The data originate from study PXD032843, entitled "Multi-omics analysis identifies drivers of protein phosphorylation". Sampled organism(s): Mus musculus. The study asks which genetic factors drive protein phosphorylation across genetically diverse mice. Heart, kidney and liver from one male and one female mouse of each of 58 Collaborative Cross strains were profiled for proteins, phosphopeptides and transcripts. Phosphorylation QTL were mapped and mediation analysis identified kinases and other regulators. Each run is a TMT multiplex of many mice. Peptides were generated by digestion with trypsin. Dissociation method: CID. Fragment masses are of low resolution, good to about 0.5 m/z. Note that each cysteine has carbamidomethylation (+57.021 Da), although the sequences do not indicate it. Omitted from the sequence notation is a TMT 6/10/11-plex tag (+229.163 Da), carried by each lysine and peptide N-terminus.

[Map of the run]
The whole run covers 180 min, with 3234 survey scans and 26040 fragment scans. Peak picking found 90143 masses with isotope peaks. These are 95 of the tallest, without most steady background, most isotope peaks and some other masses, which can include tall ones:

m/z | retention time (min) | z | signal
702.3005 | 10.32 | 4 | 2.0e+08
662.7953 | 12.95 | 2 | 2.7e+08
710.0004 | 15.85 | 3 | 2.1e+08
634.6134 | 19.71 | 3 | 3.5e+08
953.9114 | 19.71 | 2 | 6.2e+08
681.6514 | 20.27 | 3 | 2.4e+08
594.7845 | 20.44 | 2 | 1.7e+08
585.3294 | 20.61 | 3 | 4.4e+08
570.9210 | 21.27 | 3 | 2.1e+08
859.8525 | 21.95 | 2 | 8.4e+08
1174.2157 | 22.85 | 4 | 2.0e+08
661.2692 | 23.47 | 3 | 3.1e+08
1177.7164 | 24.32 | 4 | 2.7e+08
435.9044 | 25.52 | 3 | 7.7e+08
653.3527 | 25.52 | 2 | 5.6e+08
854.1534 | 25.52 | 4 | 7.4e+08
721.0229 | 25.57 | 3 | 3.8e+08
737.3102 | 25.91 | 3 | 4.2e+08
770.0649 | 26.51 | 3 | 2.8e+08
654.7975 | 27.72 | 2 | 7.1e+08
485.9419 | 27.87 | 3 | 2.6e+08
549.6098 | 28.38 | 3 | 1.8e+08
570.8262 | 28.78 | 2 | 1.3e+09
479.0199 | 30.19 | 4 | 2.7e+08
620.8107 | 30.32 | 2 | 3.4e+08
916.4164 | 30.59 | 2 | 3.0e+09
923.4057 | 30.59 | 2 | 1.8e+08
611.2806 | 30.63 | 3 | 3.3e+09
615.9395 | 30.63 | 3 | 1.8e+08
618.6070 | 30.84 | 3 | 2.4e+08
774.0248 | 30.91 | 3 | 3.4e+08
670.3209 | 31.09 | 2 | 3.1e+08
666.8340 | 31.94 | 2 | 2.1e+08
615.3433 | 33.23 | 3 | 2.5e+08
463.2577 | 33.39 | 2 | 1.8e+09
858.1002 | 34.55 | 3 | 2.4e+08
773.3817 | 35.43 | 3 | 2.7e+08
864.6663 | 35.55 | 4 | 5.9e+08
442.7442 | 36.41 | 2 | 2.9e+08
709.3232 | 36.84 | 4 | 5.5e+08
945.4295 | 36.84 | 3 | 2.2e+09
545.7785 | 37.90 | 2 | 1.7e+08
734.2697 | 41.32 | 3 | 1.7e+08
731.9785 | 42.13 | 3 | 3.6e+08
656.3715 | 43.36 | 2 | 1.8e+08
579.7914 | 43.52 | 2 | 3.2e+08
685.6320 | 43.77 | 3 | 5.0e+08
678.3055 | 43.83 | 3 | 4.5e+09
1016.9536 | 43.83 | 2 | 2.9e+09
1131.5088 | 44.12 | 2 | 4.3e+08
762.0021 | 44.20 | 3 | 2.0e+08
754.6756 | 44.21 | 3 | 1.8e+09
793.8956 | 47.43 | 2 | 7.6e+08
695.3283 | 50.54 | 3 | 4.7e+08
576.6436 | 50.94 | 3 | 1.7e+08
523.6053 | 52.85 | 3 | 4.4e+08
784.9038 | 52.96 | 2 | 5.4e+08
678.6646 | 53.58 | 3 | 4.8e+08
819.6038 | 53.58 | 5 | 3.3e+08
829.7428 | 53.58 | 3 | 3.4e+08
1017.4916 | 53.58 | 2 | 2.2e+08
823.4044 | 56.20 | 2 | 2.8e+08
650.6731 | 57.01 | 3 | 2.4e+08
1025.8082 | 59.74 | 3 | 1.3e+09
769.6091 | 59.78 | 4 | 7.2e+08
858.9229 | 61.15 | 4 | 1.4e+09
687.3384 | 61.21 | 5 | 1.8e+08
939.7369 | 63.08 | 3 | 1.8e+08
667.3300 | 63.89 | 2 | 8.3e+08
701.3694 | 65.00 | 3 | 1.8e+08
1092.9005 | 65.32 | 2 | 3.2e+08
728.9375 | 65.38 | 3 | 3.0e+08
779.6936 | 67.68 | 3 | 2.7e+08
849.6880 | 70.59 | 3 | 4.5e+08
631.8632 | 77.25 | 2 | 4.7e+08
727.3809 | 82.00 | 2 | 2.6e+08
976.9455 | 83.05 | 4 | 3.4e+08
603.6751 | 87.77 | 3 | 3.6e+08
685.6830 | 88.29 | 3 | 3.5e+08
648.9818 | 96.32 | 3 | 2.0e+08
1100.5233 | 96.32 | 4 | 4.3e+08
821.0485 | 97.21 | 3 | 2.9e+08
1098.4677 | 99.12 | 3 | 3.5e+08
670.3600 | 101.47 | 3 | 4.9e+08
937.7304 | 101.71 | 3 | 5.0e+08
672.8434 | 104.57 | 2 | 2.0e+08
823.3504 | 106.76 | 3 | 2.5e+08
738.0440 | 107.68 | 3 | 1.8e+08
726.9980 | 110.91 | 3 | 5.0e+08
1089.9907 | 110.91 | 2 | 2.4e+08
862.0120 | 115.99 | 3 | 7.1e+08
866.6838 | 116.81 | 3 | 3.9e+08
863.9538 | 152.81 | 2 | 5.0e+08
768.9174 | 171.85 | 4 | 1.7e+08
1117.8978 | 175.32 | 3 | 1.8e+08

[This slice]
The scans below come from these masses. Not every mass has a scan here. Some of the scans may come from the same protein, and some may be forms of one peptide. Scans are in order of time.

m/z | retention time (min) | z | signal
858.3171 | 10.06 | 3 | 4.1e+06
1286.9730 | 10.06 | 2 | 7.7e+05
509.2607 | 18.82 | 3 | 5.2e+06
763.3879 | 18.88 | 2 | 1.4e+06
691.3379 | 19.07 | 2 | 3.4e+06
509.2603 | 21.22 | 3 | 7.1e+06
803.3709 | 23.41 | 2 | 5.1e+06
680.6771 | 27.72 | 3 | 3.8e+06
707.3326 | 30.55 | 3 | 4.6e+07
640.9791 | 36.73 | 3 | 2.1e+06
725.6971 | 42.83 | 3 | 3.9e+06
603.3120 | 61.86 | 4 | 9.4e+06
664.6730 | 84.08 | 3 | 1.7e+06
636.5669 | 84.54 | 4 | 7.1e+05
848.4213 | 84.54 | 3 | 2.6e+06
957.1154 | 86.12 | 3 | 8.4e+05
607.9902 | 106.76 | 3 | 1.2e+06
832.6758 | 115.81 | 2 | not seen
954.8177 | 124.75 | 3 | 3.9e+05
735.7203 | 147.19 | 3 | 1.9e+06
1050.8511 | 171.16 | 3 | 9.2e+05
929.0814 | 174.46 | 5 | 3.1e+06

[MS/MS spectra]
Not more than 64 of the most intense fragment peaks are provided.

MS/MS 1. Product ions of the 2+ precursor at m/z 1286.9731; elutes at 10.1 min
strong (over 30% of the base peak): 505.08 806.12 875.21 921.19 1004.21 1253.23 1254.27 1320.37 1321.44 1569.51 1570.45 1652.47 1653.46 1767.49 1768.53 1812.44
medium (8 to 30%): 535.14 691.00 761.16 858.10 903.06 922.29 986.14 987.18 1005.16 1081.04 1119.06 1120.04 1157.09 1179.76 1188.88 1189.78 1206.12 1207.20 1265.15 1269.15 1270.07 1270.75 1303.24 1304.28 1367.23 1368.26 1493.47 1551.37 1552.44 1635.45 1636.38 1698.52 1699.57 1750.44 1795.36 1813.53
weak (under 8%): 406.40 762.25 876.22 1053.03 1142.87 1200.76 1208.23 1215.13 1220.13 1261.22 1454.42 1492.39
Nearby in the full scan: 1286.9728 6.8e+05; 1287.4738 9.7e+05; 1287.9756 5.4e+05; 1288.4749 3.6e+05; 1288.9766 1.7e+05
Peak identities: b2 = 505.08 | y4 = 535.14 | b4 = 691.00 | y6 = 761.16 | y6+i = 762.25 | b5 = 806.12 | y7-17 = 858.10 | y7 = 875.21 | y7+i = 876.22 | b6-18 = 903.06 | b6 = 921.19 | b6+i = 922.29 | y8 = 1004.21 | y8+i = 1005.16 | b9 = 1253.23 | b9+i = 1254.27 | y11-17 = 1303.24 | y11-17+i = 1304.28 | y11 = 1320.37 | y11+i = 1321.44 | b10 = 1367.23 | b10+i = 1368.26 | b11 = 1454.42 | y13 = 1492.39 | y13+i = 1493.47 | b12-18 = 1551.37 | b12-18+i = 1552.44 | b12 = 1569.51 | b12+i = 1570.45 | y14-17 = 1635.45 | y14-17+i = 1636.38 | y14 = 1652.47 | y14+i = 1653.46 | b13 = 1698.52 | b13+i = 1699.57 | y15-17 = 1750.44 | y15 = 1767.49 | y15+i = 1768.53 | b14-17 = 1795.36 | b14 = 1812.44 | b14+i = 1813.53
Shortlist:
1) CDGEDDCGDNSDENPEECAR (0.99)
Protein: Prolow-density lipoprotein receptor-related protein 1 (Lrp1, Q91ZX7)

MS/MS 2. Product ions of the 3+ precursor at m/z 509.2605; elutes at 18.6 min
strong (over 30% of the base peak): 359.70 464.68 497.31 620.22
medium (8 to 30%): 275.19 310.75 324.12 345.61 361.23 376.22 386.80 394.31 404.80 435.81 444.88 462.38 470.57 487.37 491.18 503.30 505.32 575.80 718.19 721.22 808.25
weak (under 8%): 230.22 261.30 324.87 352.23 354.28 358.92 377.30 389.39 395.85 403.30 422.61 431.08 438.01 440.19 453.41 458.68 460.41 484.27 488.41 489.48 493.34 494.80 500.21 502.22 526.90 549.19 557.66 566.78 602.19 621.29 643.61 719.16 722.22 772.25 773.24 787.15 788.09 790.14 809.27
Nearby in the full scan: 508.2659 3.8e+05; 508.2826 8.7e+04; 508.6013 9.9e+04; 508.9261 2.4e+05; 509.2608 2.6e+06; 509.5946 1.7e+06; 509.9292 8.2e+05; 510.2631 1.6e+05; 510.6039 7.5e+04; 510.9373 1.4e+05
Peak identities: b3-98(2+) = 275.19 | b4-98(2+) or y3(2+) = 310.75 | b3(2+) = 324.12 | b5-98(2+) = 354.28 | b4(2+) = 359.70 | y4(2+) = 361.23 | y1 = 376.22 | y1+i = 377.30 | b5-18(2+) = 394.31 | y5(2+) or b6-98(2+) = 404.80 | y6(2+) = 440.19 | b7-98(2+) = 462.38 | prec-18(3+) = 503.30 | y2 = 505.32 | b3-98 = 549.19 | b8(2+) = 575.80 | y3-18 = 602.19 | y3 = 620.22 | y3+i = 621.29 | b4 = 718.19 | b4+i = 719.16 | y4 = 721.22 | y4+i = 722.22 | y5 = 808.25 | y5+i = 809.27
Shortlist:
1) HS(ph)LASTDEK (0.99)
Protein: Prolow-density lipoprotein receptor-related protein 1 (Lrp1, Q91ZX7)

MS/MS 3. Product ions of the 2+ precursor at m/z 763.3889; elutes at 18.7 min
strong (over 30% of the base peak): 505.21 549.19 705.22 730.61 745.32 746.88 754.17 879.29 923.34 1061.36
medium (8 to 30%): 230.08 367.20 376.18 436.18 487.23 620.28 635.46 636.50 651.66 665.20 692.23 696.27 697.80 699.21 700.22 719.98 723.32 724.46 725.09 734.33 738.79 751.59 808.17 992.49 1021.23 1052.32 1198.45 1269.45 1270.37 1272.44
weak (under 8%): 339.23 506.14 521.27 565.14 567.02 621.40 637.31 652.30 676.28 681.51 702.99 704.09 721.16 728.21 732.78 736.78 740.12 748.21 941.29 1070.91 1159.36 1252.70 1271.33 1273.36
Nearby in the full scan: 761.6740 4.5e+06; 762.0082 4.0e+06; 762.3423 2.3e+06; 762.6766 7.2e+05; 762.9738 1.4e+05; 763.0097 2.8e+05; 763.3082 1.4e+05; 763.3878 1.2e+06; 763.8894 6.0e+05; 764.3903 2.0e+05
Peak identities: a1 = 339.23 | b1 = 367.20 | y1 = 376.18 | b2-98 = 436.18 | y2-18 = 487.23 | y2 = 505.21 | b3-98 = 549.19 | y3 or b4-98 = 620.28 | b4-18 = 700.22 | prec-18(2+) = 754.17 | y6 = 879.29 | b7-98 = 923.34 | y7 = 992.49 | b7 = 1021.23 | b8-98 = 1052.32 | y8-98 = 1061.36 | y8 = 1159.36
Shortlist:
1) HS(ph)LASTDEK (0.98)
Protein: Prolow-density lipoprotein receptor-related protein 1 (Lrp1, Q91ZX7)

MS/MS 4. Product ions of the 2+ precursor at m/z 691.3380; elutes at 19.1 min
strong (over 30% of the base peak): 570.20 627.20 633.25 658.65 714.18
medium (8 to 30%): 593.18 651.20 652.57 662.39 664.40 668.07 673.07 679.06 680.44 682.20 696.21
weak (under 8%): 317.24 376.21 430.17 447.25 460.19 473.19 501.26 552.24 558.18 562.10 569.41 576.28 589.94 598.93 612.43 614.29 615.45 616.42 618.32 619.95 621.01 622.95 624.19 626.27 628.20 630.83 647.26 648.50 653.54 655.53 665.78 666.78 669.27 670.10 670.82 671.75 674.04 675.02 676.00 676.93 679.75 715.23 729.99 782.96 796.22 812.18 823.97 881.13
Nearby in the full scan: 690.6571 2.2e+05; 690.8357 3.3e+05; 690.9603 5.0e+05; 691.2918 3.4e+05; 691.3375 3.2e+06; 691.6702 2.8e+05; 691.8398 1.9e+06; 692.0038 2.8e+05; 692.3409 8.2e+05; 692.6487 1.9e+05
Peak identities: b1 = 317.24 | y4 = 376.21 | b2 = 430.17 | b3 = 501.26 | y6-18 = 552.24 | b4 = 558.18 | y6 = 570.20 | b5-18 = 627.20 | b5-18+i = 628.20 | prec-18(2+) = 682.20 | b6-98 = 714.18 | b6-98+i = 715.23 | b6 = 812.18
Shortlist:
1) SLAGSS(ph)PPGSGR (0.80)
2) SLAGS(ph)SPPGSGR (0.15)
The peaks do not settle the modification site.
Protein: Liprin-alpha 1 (Ppfia1, B8QI33)

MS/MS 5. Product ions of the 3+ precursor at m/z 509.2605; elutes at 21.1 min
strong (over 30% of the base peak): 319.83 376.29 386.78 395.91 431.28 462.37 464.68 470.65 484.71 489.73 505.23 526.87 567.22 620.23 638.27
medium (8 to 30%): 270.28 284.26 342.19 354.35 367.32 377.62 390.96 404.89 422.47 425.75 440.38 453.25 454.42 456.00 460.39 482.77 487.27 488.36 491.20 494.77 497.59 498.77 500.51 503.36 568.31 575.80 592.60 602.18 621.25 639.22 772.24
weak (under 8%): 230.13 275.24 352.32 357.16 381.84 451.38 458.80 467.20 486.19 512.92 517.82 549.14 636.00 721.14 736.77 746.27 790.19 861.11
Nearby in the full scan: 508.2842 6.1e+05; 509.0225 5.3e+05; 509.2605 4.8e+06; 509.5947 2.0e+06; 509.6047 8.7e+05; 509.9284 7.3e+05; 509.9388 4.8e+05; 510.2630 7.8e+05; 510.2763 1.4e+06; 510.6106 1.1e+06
Same precursor as scan 2, but 3 min later. A modification may sit on another residue here, which would move the fragments between the two sites. Shared peaks include that scan's b8(2+), y1, y2 and y3.
Peak identities: b3(2+) = 284.26 | b4(2+) = 319.83 | b5-98(2+) = 354.35 | y1 = 376.29 | b6-98(2+) = 404.89 | y6-98(2+) = 431.28 | b7-98(2+) = 462.37 | y2-18 = 487.27 | y2-18+i = 488.36 | prec-18(3+) = 503.36 | y2 = 505.23 | b8-98(2+) = 526.87 | b3 = 567.22 | b3+i = 568.31 | b8(2+) = 575.80 | y3 = 620.23 | y3+i = 621.25 | b4 = 638.27 | b4+i = 639.22
Shortlist:
1) HSLAS(ph)TDEK (0.85)
2) HSLAST(ph)DEK (0.15)
The peaks do not settle the modification site.
Protein: Prolow-density lipoprotein receptor-related protein 1 (Lrp1, Q91ZX7)

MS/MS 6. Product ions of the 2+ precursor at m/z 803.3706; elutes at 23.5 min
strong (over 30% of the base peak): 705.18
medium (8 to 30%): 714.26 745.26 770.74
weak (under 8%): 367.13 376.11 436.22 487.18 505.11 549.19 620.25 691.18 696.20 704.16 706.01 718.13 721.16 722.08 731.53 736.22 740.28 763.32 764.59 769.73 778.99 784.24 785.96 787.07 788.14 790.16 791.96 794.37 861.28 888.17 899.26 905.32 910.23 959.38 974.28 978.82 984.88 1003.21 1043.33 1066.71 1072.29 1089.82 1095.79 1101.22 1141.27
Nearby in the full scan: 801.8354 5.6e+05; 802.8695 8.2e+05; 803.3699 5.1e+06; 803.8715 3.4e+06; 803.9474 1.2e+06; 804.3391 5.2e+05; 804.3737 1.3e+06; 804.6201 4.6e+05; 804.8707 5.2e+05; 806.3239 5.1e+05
Relative to scan 2, this peptide measures about 79.97 Da heavier. The peaks in common include that scan's b4, y1 and y2.
Peak identities: y1 = 376.11 | b2-98 = 436.22 | y2 = 505.11 | b3-98 = 549.19 | b4 = 718.13 | y5-98 = 790.16 | prec-18(2+) = 794.37 | y6-98 = 861.28 | b7-98 = 1003.21
Shortlist:
1) HS(ph)LAS(ph)TDEK (0.90)
2) HS(ph)LAST(ph)DEK (0.10)
The peaks do not settle the modification site.
Protein: Prolow-density lipoprotein receptor-related protein 1 (Lrp1, Q91ZX7)

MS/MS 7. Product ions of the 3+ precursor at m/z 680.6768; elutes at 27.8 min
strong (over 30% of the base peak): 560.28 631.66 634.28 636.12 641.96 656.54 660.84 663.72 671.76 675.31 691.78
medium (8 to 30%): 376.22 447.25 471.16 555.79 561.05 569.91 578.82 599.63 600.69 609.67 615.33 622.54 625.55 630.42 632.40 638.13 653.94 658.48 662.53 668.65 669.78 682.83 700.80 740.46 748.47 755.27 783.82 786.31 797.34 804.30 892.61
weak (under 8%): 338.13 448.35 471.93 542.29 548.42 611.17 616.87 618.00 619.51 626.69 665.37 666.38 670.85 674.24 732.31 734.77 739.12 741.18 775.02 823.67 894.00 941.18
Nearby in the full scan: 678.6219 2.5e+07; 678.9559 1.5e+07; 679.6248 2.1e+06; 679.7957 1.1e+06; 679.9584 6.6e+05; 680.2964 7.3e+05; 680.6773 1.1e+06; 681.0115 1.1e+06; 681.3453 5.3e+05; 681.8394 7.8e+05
Peak identities: y1 = 376.22 | y2 = 447.25 | y2+i = 448.35 | y6(2+) = 471.16 | y3 = 560.28 | b9-98(2+) = 569.91 | b9-18(2+) = 609.67 | b10-98(2+) or y10-18(2+) = 634.28 | y4 = 675.31 | b11-98(2+) = 691.78 | y11(2+) = 700.80 | b12-98(2+) = 748.47 | b4 = 755.27 | b13-98(2+) = 783.82 | b12(2+) = 797.34 | y5 = 804.30
Shortlist:
1) RSS(ph)DGSLSHEDLAK (0.60)
2) RS(ph)SDGSLSHEDLAK (0.35)
The peaks do not settle the modification site.
Protein: Liprin-alpha 1 (Ppfia1, B8QI33)

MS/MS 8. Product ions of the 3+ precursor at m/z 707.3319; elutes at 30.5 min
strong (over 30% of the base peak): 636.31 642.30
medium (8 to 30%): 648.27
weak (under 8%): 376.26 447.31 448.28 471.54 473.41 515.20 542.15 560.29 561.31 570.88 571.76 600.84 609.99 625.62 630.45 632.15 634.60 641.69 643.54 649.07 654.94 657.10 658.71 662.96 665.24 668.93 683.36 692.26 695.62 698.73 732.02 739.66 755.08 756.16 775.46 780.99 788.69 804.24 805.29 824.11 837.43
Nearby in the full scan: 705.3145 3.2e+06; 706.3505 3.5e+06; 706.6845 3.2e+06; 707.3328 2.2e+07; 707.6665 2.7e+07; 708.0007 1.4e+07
Peak identities: y1 = 376.26 | y2 = 447.31 | y3 = 560.29 | b9(2+) = 658.71 | y10(2+) = 683.36 | y12-98(2+) = 775.46
Shortlist:
1) RSS(ph)DGSLS(ph)HEDLAK (0.25)
2) RSS(ph)DGS(ph)LSHEDLAK (0.25)
3) RS(ph)SDGS(ph)LSHEDLAK (0.25)
4) RS(ph)SDGSLS(ph)HEDLAK (0.20)
The peaks do not settle the modification site.
Protein: Liprin-alpha 1 (Ppfia1, B8QI33)

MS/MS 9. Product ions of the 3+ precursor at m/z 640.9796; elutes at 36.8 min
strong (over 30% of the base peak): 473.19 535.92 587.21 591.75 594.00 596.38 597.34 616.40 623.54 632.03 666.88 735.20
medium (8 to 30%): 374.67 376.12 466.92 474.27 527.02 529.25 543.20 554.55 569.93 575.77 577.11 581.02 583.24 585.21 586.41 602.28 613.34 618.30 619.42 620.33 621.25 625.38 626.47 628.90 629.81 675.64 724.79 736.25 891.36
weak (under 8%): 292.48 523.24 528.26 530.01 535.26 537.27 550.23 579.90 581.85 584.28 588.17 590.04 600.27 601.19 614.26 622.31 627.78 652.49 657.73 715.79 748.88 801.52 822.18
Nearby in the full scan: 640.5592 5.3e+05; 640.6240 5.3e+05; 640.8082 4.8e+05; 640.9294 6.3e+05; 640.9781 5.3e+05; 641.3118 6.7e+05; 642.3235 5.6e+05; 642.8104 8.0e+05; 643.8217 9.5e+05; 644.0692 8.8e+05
Peak identities: y4(2+) = 374.67 | y1 = 376.12 | y6(2+) = 466.92 | y2 = 473.19 | y2+i = 474.27 | y7(2+) = 550.23 | y3-18 = 583.24 | b9(2+) = 587.21 | y8(2+) = 594.00 | y3 = 601.19 | b11-98(2+) = 675.64 | b11(2+) or b12-98(2+) = 724.79 | b5 = 735.20 | b5+i = 736.25 | b6 = 822.18 | b7-98 = 891.36
Shortlist:
1) VTSSMSS(ph)PSM(ox)QPK (0.85)
Protein: Liprin-alpha 1 (Ppfia1, B8QI33)

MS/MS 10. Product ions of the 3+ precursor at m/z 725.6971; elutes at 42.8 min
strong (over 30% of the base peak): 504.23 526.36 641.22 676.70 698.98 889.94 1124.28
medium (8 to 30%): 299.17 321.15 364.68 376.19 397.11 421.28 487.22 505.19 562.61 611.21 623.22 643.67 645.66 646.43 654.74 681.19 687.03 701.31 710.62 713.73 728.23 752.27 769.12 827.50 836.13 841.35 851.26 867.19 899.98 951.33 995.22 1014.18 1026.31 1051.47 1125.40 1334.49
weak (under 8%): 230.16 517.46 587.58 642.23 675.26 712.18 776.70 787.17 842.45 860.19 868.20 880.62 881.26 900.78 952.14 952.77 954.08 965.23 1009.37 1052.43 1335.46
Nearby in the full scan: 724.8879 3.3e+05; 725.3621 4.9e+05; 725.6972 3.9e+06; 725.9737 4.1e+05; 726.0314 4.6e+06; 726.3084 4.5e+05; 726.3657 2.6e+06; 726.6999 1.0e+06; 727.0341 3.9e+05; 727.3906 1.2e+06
Peak identities: y3(2+) = 321.15 | y4(2+) = 364.68 | y1 = 376.19 | b1 = 397.11 | y5(2+) = 421.28 | y2-17 = 487.22 | y2 = 504.23 | y2+i = 505.19 | y7(2+) = 526.36 | b7(2+) or b8-98(2+) = 562.61 | b8(2+) = 611.21 | b3 or y3-18 = 623.22 | y3 = 641.22 | y3+i = 642.23 | y9(2+) = 654.74 | b10-98(2+) = 675.26 | y10(2+) = 712.18 | y4 = 728.23 | b4 = 752.27 | y11(2+) = 776.70 | b12-98(2+) = 787.17 | b12(2+) = 836.13 | y5 = 841.35 | y5+i = 842.45 | b13-98(2+) = 851.26 | b5 = 867.19 | b5+i = 868.20 | y13(2+) = 889.94 | b6 = 995.22 | b7-98 = 1026.31 | y7 = 1051.47 | y7+i = 1052.43 | b7 = 1124.28 | b7+i = 1125.40 | b9 = 1334.49 | b9+i = 1335.46
Shortlist:
1) S(ph)PEEDQEPIISHQK (0.99)
Protein: Elongin-A (Eloa, Q8CB77)

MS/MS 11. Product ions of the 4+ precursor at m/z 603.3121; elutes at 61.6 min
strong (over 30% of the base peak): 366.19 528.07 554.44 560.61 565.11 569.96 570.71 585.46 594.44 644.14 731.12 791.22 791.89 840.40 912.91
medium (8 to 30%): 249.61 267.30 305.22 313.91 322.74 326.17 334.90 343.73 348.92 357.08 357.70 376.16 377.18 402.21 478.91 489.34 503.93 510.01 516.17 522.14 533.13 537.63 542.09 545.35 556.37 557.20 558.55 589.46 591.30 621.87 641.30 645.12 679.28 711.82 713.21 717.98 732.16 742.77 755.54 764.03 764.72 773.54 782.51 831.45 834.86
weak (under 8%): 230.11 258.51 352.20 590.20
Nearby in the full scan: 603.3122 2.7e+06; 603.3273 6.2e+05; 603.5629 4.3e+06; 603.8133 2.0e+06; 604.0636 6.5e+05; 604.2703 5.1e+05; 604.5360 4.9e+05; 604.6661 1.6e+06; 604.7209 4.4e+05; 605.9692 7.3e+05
Peak identities: none made
Shortlist: no confident match

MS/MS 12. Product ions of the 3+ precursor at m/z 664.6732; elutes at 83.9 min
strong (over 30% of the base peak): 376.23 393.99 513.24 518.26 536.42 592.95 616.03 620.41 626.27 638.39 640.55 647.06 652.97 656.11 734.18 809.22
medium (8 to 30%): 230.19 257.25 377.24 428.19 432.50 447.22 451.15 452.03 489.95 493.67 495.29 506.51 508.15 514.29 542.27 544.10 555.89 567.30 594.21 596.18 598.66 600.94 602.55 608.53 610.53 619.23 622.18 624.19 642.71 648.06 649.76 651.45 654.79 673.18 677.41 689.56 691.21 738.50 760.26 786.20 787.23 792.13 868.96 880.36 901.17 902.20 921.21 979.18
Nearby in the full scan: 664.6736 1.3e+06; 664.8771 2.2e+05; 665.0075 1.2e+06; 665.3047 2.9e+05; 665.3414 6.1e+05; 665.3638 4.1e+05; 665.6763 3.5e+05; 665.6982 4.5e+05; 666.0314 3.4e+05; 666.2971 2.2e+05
Peak identities: y2(2+) = 257.25 | y1 = 376.23 | y1+i = 377.24 | b2-98 = 428.19 | b7(2+) or y11(3+) = 489.95 | y2-18 = 495.29 | b2-18 or y6(2+) = 508.15 | y2 = 513.24 | y2+i = 514.29 | y7(2+) = 536.42 | b3-98 = 542.27 | y8(2+) = 592.95 | b3-18 = 622.18 | y3 = 626.27 | b11-98(2+) = 691.21 | y11(2+) = 734.18 | y4 = 786.20 | b12(2+) = 809.22 | b7-98 = 880.36 | b6 = 921.21
Shortlist:
1) ES(ph)NPALGIDCLHK (0.99)
Protein: T-complex protein 1 subunit epsilon (Cct5, P80316)

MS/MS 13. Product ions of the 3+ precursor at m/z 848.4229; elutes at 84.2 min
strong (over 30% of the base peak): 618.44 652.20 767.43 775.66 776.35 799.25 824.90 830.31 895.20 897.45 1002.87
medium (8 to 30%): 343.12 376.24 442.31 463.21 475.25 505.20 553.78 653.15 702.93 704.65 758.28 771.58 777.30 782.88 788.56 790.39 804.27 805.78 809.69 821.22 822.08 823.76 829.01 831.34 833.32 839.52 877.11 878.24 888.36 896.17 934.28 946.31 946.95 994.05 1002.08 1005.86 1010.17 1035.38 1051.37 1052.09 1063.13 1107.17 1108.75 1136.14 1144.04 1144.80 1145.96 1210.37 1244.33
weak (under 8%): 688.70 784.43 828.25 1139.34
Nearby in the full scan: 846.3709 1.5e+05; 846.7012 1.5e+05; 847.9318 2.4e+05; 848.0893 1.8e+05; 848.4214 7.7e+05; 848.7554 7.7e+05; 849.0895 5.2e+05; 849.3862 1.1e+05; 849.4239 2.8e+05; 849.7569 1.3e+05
Peak identities: b1 = 343.12 | y1 = 376.24 | b2 = 442.31 | y2 = 505.20 | b8-98(2+) = 553.78 | b9-98(2+) = 618.44 | y3 = 652.20 | y3+i = 653.15 | b10(2+) = 702.93 | b12-98(2+) = 776.35 | b12(2+) = 824.90 | b14-98(2+) = 897.45 | b14(2+) = 946.31 | y14(2+) = 1002.87 | b16-98(2+) = 1035.38 | y15(2+) = 1051.37 | y7 = 1139.34
Shortlist:
1) LVPVERNS(ph)EAEDQDFEK (0.99)
Protein: Elongin-A (Eloa, Q8CB77)

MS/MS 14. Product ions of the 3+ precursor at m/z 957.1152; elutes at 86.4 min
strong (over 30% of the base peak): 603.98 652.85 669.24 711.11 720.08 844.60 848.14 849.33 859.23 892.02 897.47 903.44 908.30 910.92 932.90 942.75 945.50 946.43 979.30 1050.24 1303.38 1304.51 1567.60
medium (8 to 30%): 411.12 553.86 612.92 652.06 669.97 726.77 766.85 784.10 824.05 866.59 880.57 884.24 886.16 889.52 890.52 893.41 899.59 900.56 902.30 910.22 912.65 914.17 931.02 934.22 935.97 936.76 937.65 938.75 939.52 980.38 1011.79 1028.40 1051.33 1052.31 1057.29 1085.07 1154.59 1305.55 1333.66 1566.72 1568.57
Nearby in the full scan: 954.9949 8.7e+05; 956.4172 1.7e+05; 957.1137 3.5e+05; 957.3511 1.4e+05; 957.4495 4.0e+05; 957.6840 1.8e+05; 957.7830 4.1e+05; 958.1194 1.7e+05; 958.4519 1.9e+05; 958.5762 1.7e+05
Peak identities: y12(2+) = 603.98 | y13(2+) = 652.06 | y15(2+) = 766.85 | b12(2+) = 784.10 | y8 = 848.14 | y8+i = 849.33 | y17(2+) = 859.23 | y18-18(2+) = 893.41 | y18(2+) = 902.30 | b15(2+) = 910.92 | b6-18 = 934.22 | b16(2+) = 946.43 | y9 = 979.30 | y9+i = 980.38 | b17(2+) = 1011.79 | y10 = 1050.24 | y10+i = 1051.33 | y13 = 1303.38 | b12 = 1566.72
Shortlist:
1) TPPPSY(ph)NSALTQPGVAMPTSGDSER (0.50)
2) TPPPS(ph)YNSALTQPGVAMPTSGDSER (0.15)
3) T(ph)PPPSYNSALTQPGVAMPTSGDSER (0.15)
4) TPPPSYNS(ph)ALTQPGVAMPTSGDSER (0.10)
The peaks do not settle the modification site.
Protein: UV radiation resistance-associated protein (Uvrag, Q8K245)

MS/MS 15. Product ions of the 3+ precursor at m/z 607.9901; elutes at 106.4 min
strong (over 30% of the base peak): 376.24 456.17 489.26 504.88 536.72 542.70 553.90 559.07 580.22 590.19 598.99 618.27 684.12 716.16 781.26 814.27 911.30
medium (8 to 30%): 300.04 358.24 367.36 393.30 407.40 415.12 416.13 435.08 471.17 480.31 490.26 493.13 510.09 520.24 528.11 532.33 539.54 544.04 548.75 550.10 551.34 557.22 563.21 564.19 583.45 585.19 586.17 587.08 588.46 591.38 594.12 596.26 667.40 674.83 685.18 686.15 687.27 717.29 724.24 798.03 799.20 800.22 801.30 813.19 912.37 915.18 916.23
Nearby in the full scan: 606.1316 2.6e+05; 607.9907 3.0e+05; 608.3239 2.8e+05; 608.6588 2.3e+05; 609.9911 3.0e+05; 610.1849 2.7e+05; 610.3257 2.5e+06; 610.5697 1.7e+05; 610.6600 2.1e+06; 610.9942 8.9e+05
Peak identities: y1 = 376.24 | y6(2+) or b6(2+) = 456.17 | y2 = 489.26 | y2+i = 490.26 | y7(2+) or b7(2+) = 504.88 | b9-98(2+) = 553.90 | y8(2+) = 588.46 | y3 = 618.27 | b10(2+) = 667.40 | b11-98(2+) = 674.83 | b5 = 814.27 | b6 = 911.30 | b6+i = 912.37
Shortlist:
1) GSSWS(ph)PPPVEIK (0.50)
2) GSS(ph)WSPPPVEIK (0.25)
3) GS(ph)SWSPPPVEIK (0.25)
The peaks do not settle the modification site.
Protein: Protein ELYS (Ahctf1, Q8CJF7)

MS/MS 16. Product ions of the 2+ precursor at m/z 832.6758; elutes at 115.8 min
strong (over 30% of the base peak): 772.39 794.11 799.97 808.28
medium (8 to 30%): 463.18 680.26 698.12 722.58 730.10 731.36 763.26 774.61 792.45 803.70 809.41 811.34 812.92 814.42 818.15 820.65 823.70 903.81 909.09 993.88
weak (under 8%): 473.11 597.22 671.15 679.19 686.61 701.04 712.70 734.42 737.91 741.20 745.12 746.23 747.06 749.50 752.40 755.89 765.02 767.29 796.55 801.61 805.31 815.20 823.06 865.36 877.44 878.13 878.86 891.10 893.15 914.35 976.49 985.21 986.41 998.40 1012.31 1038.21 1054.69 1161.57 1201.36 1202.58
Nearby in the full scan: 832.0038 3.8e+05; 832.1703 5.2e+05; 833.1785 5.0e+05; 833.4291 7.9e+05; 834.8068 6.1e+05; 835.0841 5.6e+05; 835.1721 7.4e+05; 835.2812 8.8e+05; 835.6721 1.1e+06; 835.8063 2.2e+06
Peak identities: none made
Shortlist: none found

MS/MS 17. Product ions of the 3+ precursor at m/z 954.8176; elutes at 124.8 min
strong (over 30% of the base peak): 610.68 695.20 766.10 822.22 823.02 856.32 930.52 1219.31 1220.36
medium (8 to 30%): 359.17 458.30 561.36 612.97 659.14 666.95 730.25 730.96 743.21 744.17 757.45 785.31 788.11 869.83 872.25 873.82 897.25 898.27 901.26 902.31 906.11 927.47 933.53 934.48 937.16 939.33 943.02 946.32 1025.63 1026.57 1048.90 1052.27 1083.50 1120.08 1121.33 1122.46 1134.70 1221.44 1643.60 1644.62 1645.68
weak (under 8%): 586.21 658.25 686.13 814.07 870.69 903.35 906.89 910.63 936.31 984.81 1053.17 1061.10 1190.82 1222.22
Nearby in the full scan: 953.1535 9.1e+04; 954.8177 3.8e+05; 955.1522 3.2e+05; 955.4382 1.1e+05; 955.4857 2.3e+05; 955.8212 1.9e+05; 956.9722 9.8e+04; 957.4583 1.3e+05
Peak identities: b1 = 359.17 | y11-98(2+) = 561.36 | y11(2+) = 610.68 | y12(2+) = 666.95 | b12(2+) = 730.25 | b13(2+) = 766.10 | b14(2+) = 822.22 | y18-98(2+) = 910.63 | b7-18 = 927.47 | y11 = 1219.31
Shortlist:
1) EPTSVSDSENIAAIPSPVTS(ph)PVLSR (0.40)
2) EPTSVSDSENIAAIPS(ph)PVTSPVLSR (0.30)
3) EPTSVSDSENIAAIPSPVT(ph)SPVLSR (0.15)
The peaks do not settle the modification site.
Protein: Phospholipase DDHD1 (Ddhd1, Q80YA3)

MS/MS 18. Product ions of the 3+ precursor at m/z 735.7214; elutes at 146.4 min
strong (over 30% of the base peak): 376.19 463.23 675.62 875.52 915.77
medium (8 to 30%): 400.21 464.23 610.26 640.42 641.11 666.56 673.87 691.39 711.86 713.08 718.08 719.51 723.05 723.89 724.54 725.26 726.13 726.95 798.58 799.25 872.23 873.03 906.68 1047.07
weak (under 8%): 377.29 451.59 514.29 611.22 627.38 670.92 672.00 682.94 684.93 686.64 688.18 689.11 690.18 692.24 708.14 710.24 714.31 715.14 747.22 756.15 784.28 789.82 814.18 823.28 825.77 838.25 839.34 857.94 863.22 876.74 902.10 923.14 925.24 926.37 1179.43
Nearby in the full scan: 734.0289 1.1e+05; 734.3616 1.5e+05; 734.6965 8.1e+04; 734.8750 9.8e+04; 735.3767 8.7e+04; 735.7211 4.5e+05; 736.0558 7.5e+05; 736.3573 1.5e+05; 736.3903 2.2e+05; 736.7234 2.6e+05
Peak identities: y1 = 376.19 | y1+i = 377.29 | b2 = 400.21 | y2 = 463.23 | y2+i = 464.23 | y3 = 610.26 | y3+i = 611.22 | b10(2+) = 641.11 | b11-18(2+) = 675.62 | y4 = 725.26 | y4+i = 726.13 | y12(2+) or b13(2+) = 798.58 | b14(2+) = 872.23 | b15(2+) = 915.77 | b9 = 1179.43
Shortlist:
1) VAPLSSS(ph)LDTSLDFSK (0.35)
2) VAPLS(ph)SSLDTSLDFSK (0.30)
3) VAPLSS(ph)SLDTSLDFSK (0.20)
4) VAPLSSSLDT(ph)SLDFSK (0.10)
The peaks do not settle the modification site.
Protein: UV radiation resistance-associated protein (Uvrag, Q8K245)

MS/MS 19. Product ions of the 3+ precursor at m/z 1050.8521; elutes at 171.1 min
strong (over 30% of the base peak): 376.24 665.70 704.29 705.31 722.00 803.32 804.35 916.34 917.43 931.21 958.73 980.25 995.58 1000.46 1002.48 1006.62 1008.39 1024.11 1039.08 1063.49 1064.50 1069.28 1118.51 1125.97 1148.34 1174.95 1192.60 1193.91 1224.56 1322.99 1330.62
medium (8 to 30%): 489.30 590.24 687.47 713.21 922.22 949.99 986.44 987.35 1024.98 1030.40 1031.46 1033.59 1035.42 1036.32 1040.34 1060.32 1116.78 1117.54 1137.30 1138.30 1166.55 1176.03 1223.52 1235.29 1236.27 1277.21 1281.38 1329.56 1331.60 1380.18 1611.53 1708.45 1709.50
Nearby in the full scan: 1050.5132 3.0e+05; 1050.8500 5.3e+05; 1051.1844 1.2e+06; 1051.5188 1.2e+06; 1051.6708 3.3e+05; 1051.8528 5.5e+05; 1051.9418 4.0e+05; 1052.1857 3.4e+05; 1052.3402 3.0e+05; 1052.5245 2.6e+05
Peak identities: y1 = 376.24 | y2 = 489.30 | y3 = 590.24 | y4 = 704.29 | y4+i = 705.31 | y10(2+) = 722.00 | y5 = 803.32 | y5+i = 804.35 | y6 = 916.34 | y6+i = 917.43 | y15-17(2+) or y15-18(2+) = 949.99 | y15(2+) = 958.73 | b15(2+) = 980.25 | b16-98(2+) = 995.58 | b16-18(2+) = 1035.42 | y7 = 1063.49 | y7+i = 1064.50 | b8-98 = 1137.30 | b8-98+i = 1138.30 | y18(2+) = 1148.34 | b19-98(2+) or b18(2+) = 1174.95 | y8 = 1192.60 | b8 = 1235.29 | b8+i = 1236.27 | b20(2+) = 1281.38 | y9 = 1329.56 | b13 = 1708.45 | b13+i = 1709.50
Shortlist:
1) DSS(ph)QEYTDSTGIDLHEFLVNTLK (0.35)
2) DS(ph)SQEYTDSTGIDLHEFLVNTLK (0.35)
3) DSSQEYTDS(ph)TGIDLHEFLVNTLK (0.15)
4) DSSQEYTDST(ph)GIDLHEFLVNTLK (0.10)
The peaks do not settle the modification site.
Protein: R3H domain-containing protein 2 (R3hdm2, Q80TM6)

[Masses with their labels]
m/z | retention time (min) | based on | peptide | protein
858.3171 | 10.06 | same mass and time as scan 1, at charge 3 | CDGEDDCGDNSDENPEECAR | Lrp1
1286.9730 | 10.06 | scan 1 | CDGEDDCGDNSDENPEECAR | Lrp1
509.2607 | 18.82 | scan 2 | HS(ph)LASTDEK | Lrp1
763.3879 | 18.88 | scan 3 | HS(ph)LASTDEK | Lrp1
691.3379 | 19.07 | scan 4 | SLAGSS(ph)PPGSGR (site uncertain) | Ppfia1
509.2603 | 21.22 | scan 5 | HSLAS(ph)TDEK (site uncertain) | Lrp1
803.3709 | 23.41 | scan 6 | HS(ph)LAS(ph)TDEK (site uncertain) | Lrp1
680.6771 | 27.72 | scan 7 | RSS(ph)DGSLSHEDLAK (site uncertain) | Ppfia1
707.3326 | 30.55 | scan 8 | RSS(ph)DGSLS(ph)HEDLAK (site uncertain) | Ppfia1
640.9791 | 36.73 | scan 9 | VTSSMSS(ph)PSM(ox)QPK | Ppfia1
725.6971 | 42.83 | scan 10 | S(ph)PEEDQEPIISHQK | Eloa
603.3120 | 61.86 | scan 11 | not assigned | -
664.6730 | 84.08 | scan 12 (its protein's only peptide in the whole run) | ES(ph)NPALGIDCLHK | Cct5 (rests on one peptide)
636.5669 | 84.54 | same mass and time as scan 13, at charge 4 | LVPVERNS(ph)EAEDQDFEK | Eloa
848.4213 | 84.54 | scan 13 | LVPVERNS(ph)EAEDQDFEK | Eloa
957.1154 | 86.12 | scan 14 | TPPPSY(ph)NSALTQPGVAMPTSGDSER (site uncertain) | Uvrag
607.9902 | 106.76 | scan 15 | GSSWS(ph)PPPVEIK (site uncertain) | Ahctf1
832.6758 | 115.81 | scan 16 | not assigned | -
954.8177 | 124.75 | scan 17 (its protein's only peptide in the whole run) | EPTSVSDSENIAAIPSPVTS(ph)PVLSR (site uncertain) | Ddhd1 (rests on one peptide)
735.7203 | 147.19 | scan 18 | VAPLSSS(ph)LDTSLDFSK (site uncertain) | Uvrag
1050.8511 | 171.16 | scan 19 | DSS(ph)QEYTDSTGIDLHEFLVNTLK (site uncertain) | R3hdm2
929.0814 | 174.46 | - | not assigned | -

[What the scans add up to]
- Scans 1, 2, 3, 5 and 6: 2 peptides of Prolow-density lipoprotein receptor-related protein 1 (Lrp1, Q91ZX7). These scans cover residues 3674-3693 and 4520-4528 of its 4545 residues.
- Scans 4, 7, 8 and 9: 3 peptides of Liprin-alpha 1 (Ppfia1, B8QI33). These scans cover residues 237-250, 712-723 and 1231-1243 of its 1267 residues.
- Scans 10 and 13: 2 peptides of Elongin-A (Eloa, Q8CB77). These scans cover residues 75-91 and 195-208 of its 773 residues.
- Scans 14 and 18: 2 peptides of UV radiation resistance-associated protein (Uvrag, Q8K245). These scans cover residues 517-541 and 543-558 of its 698 residues.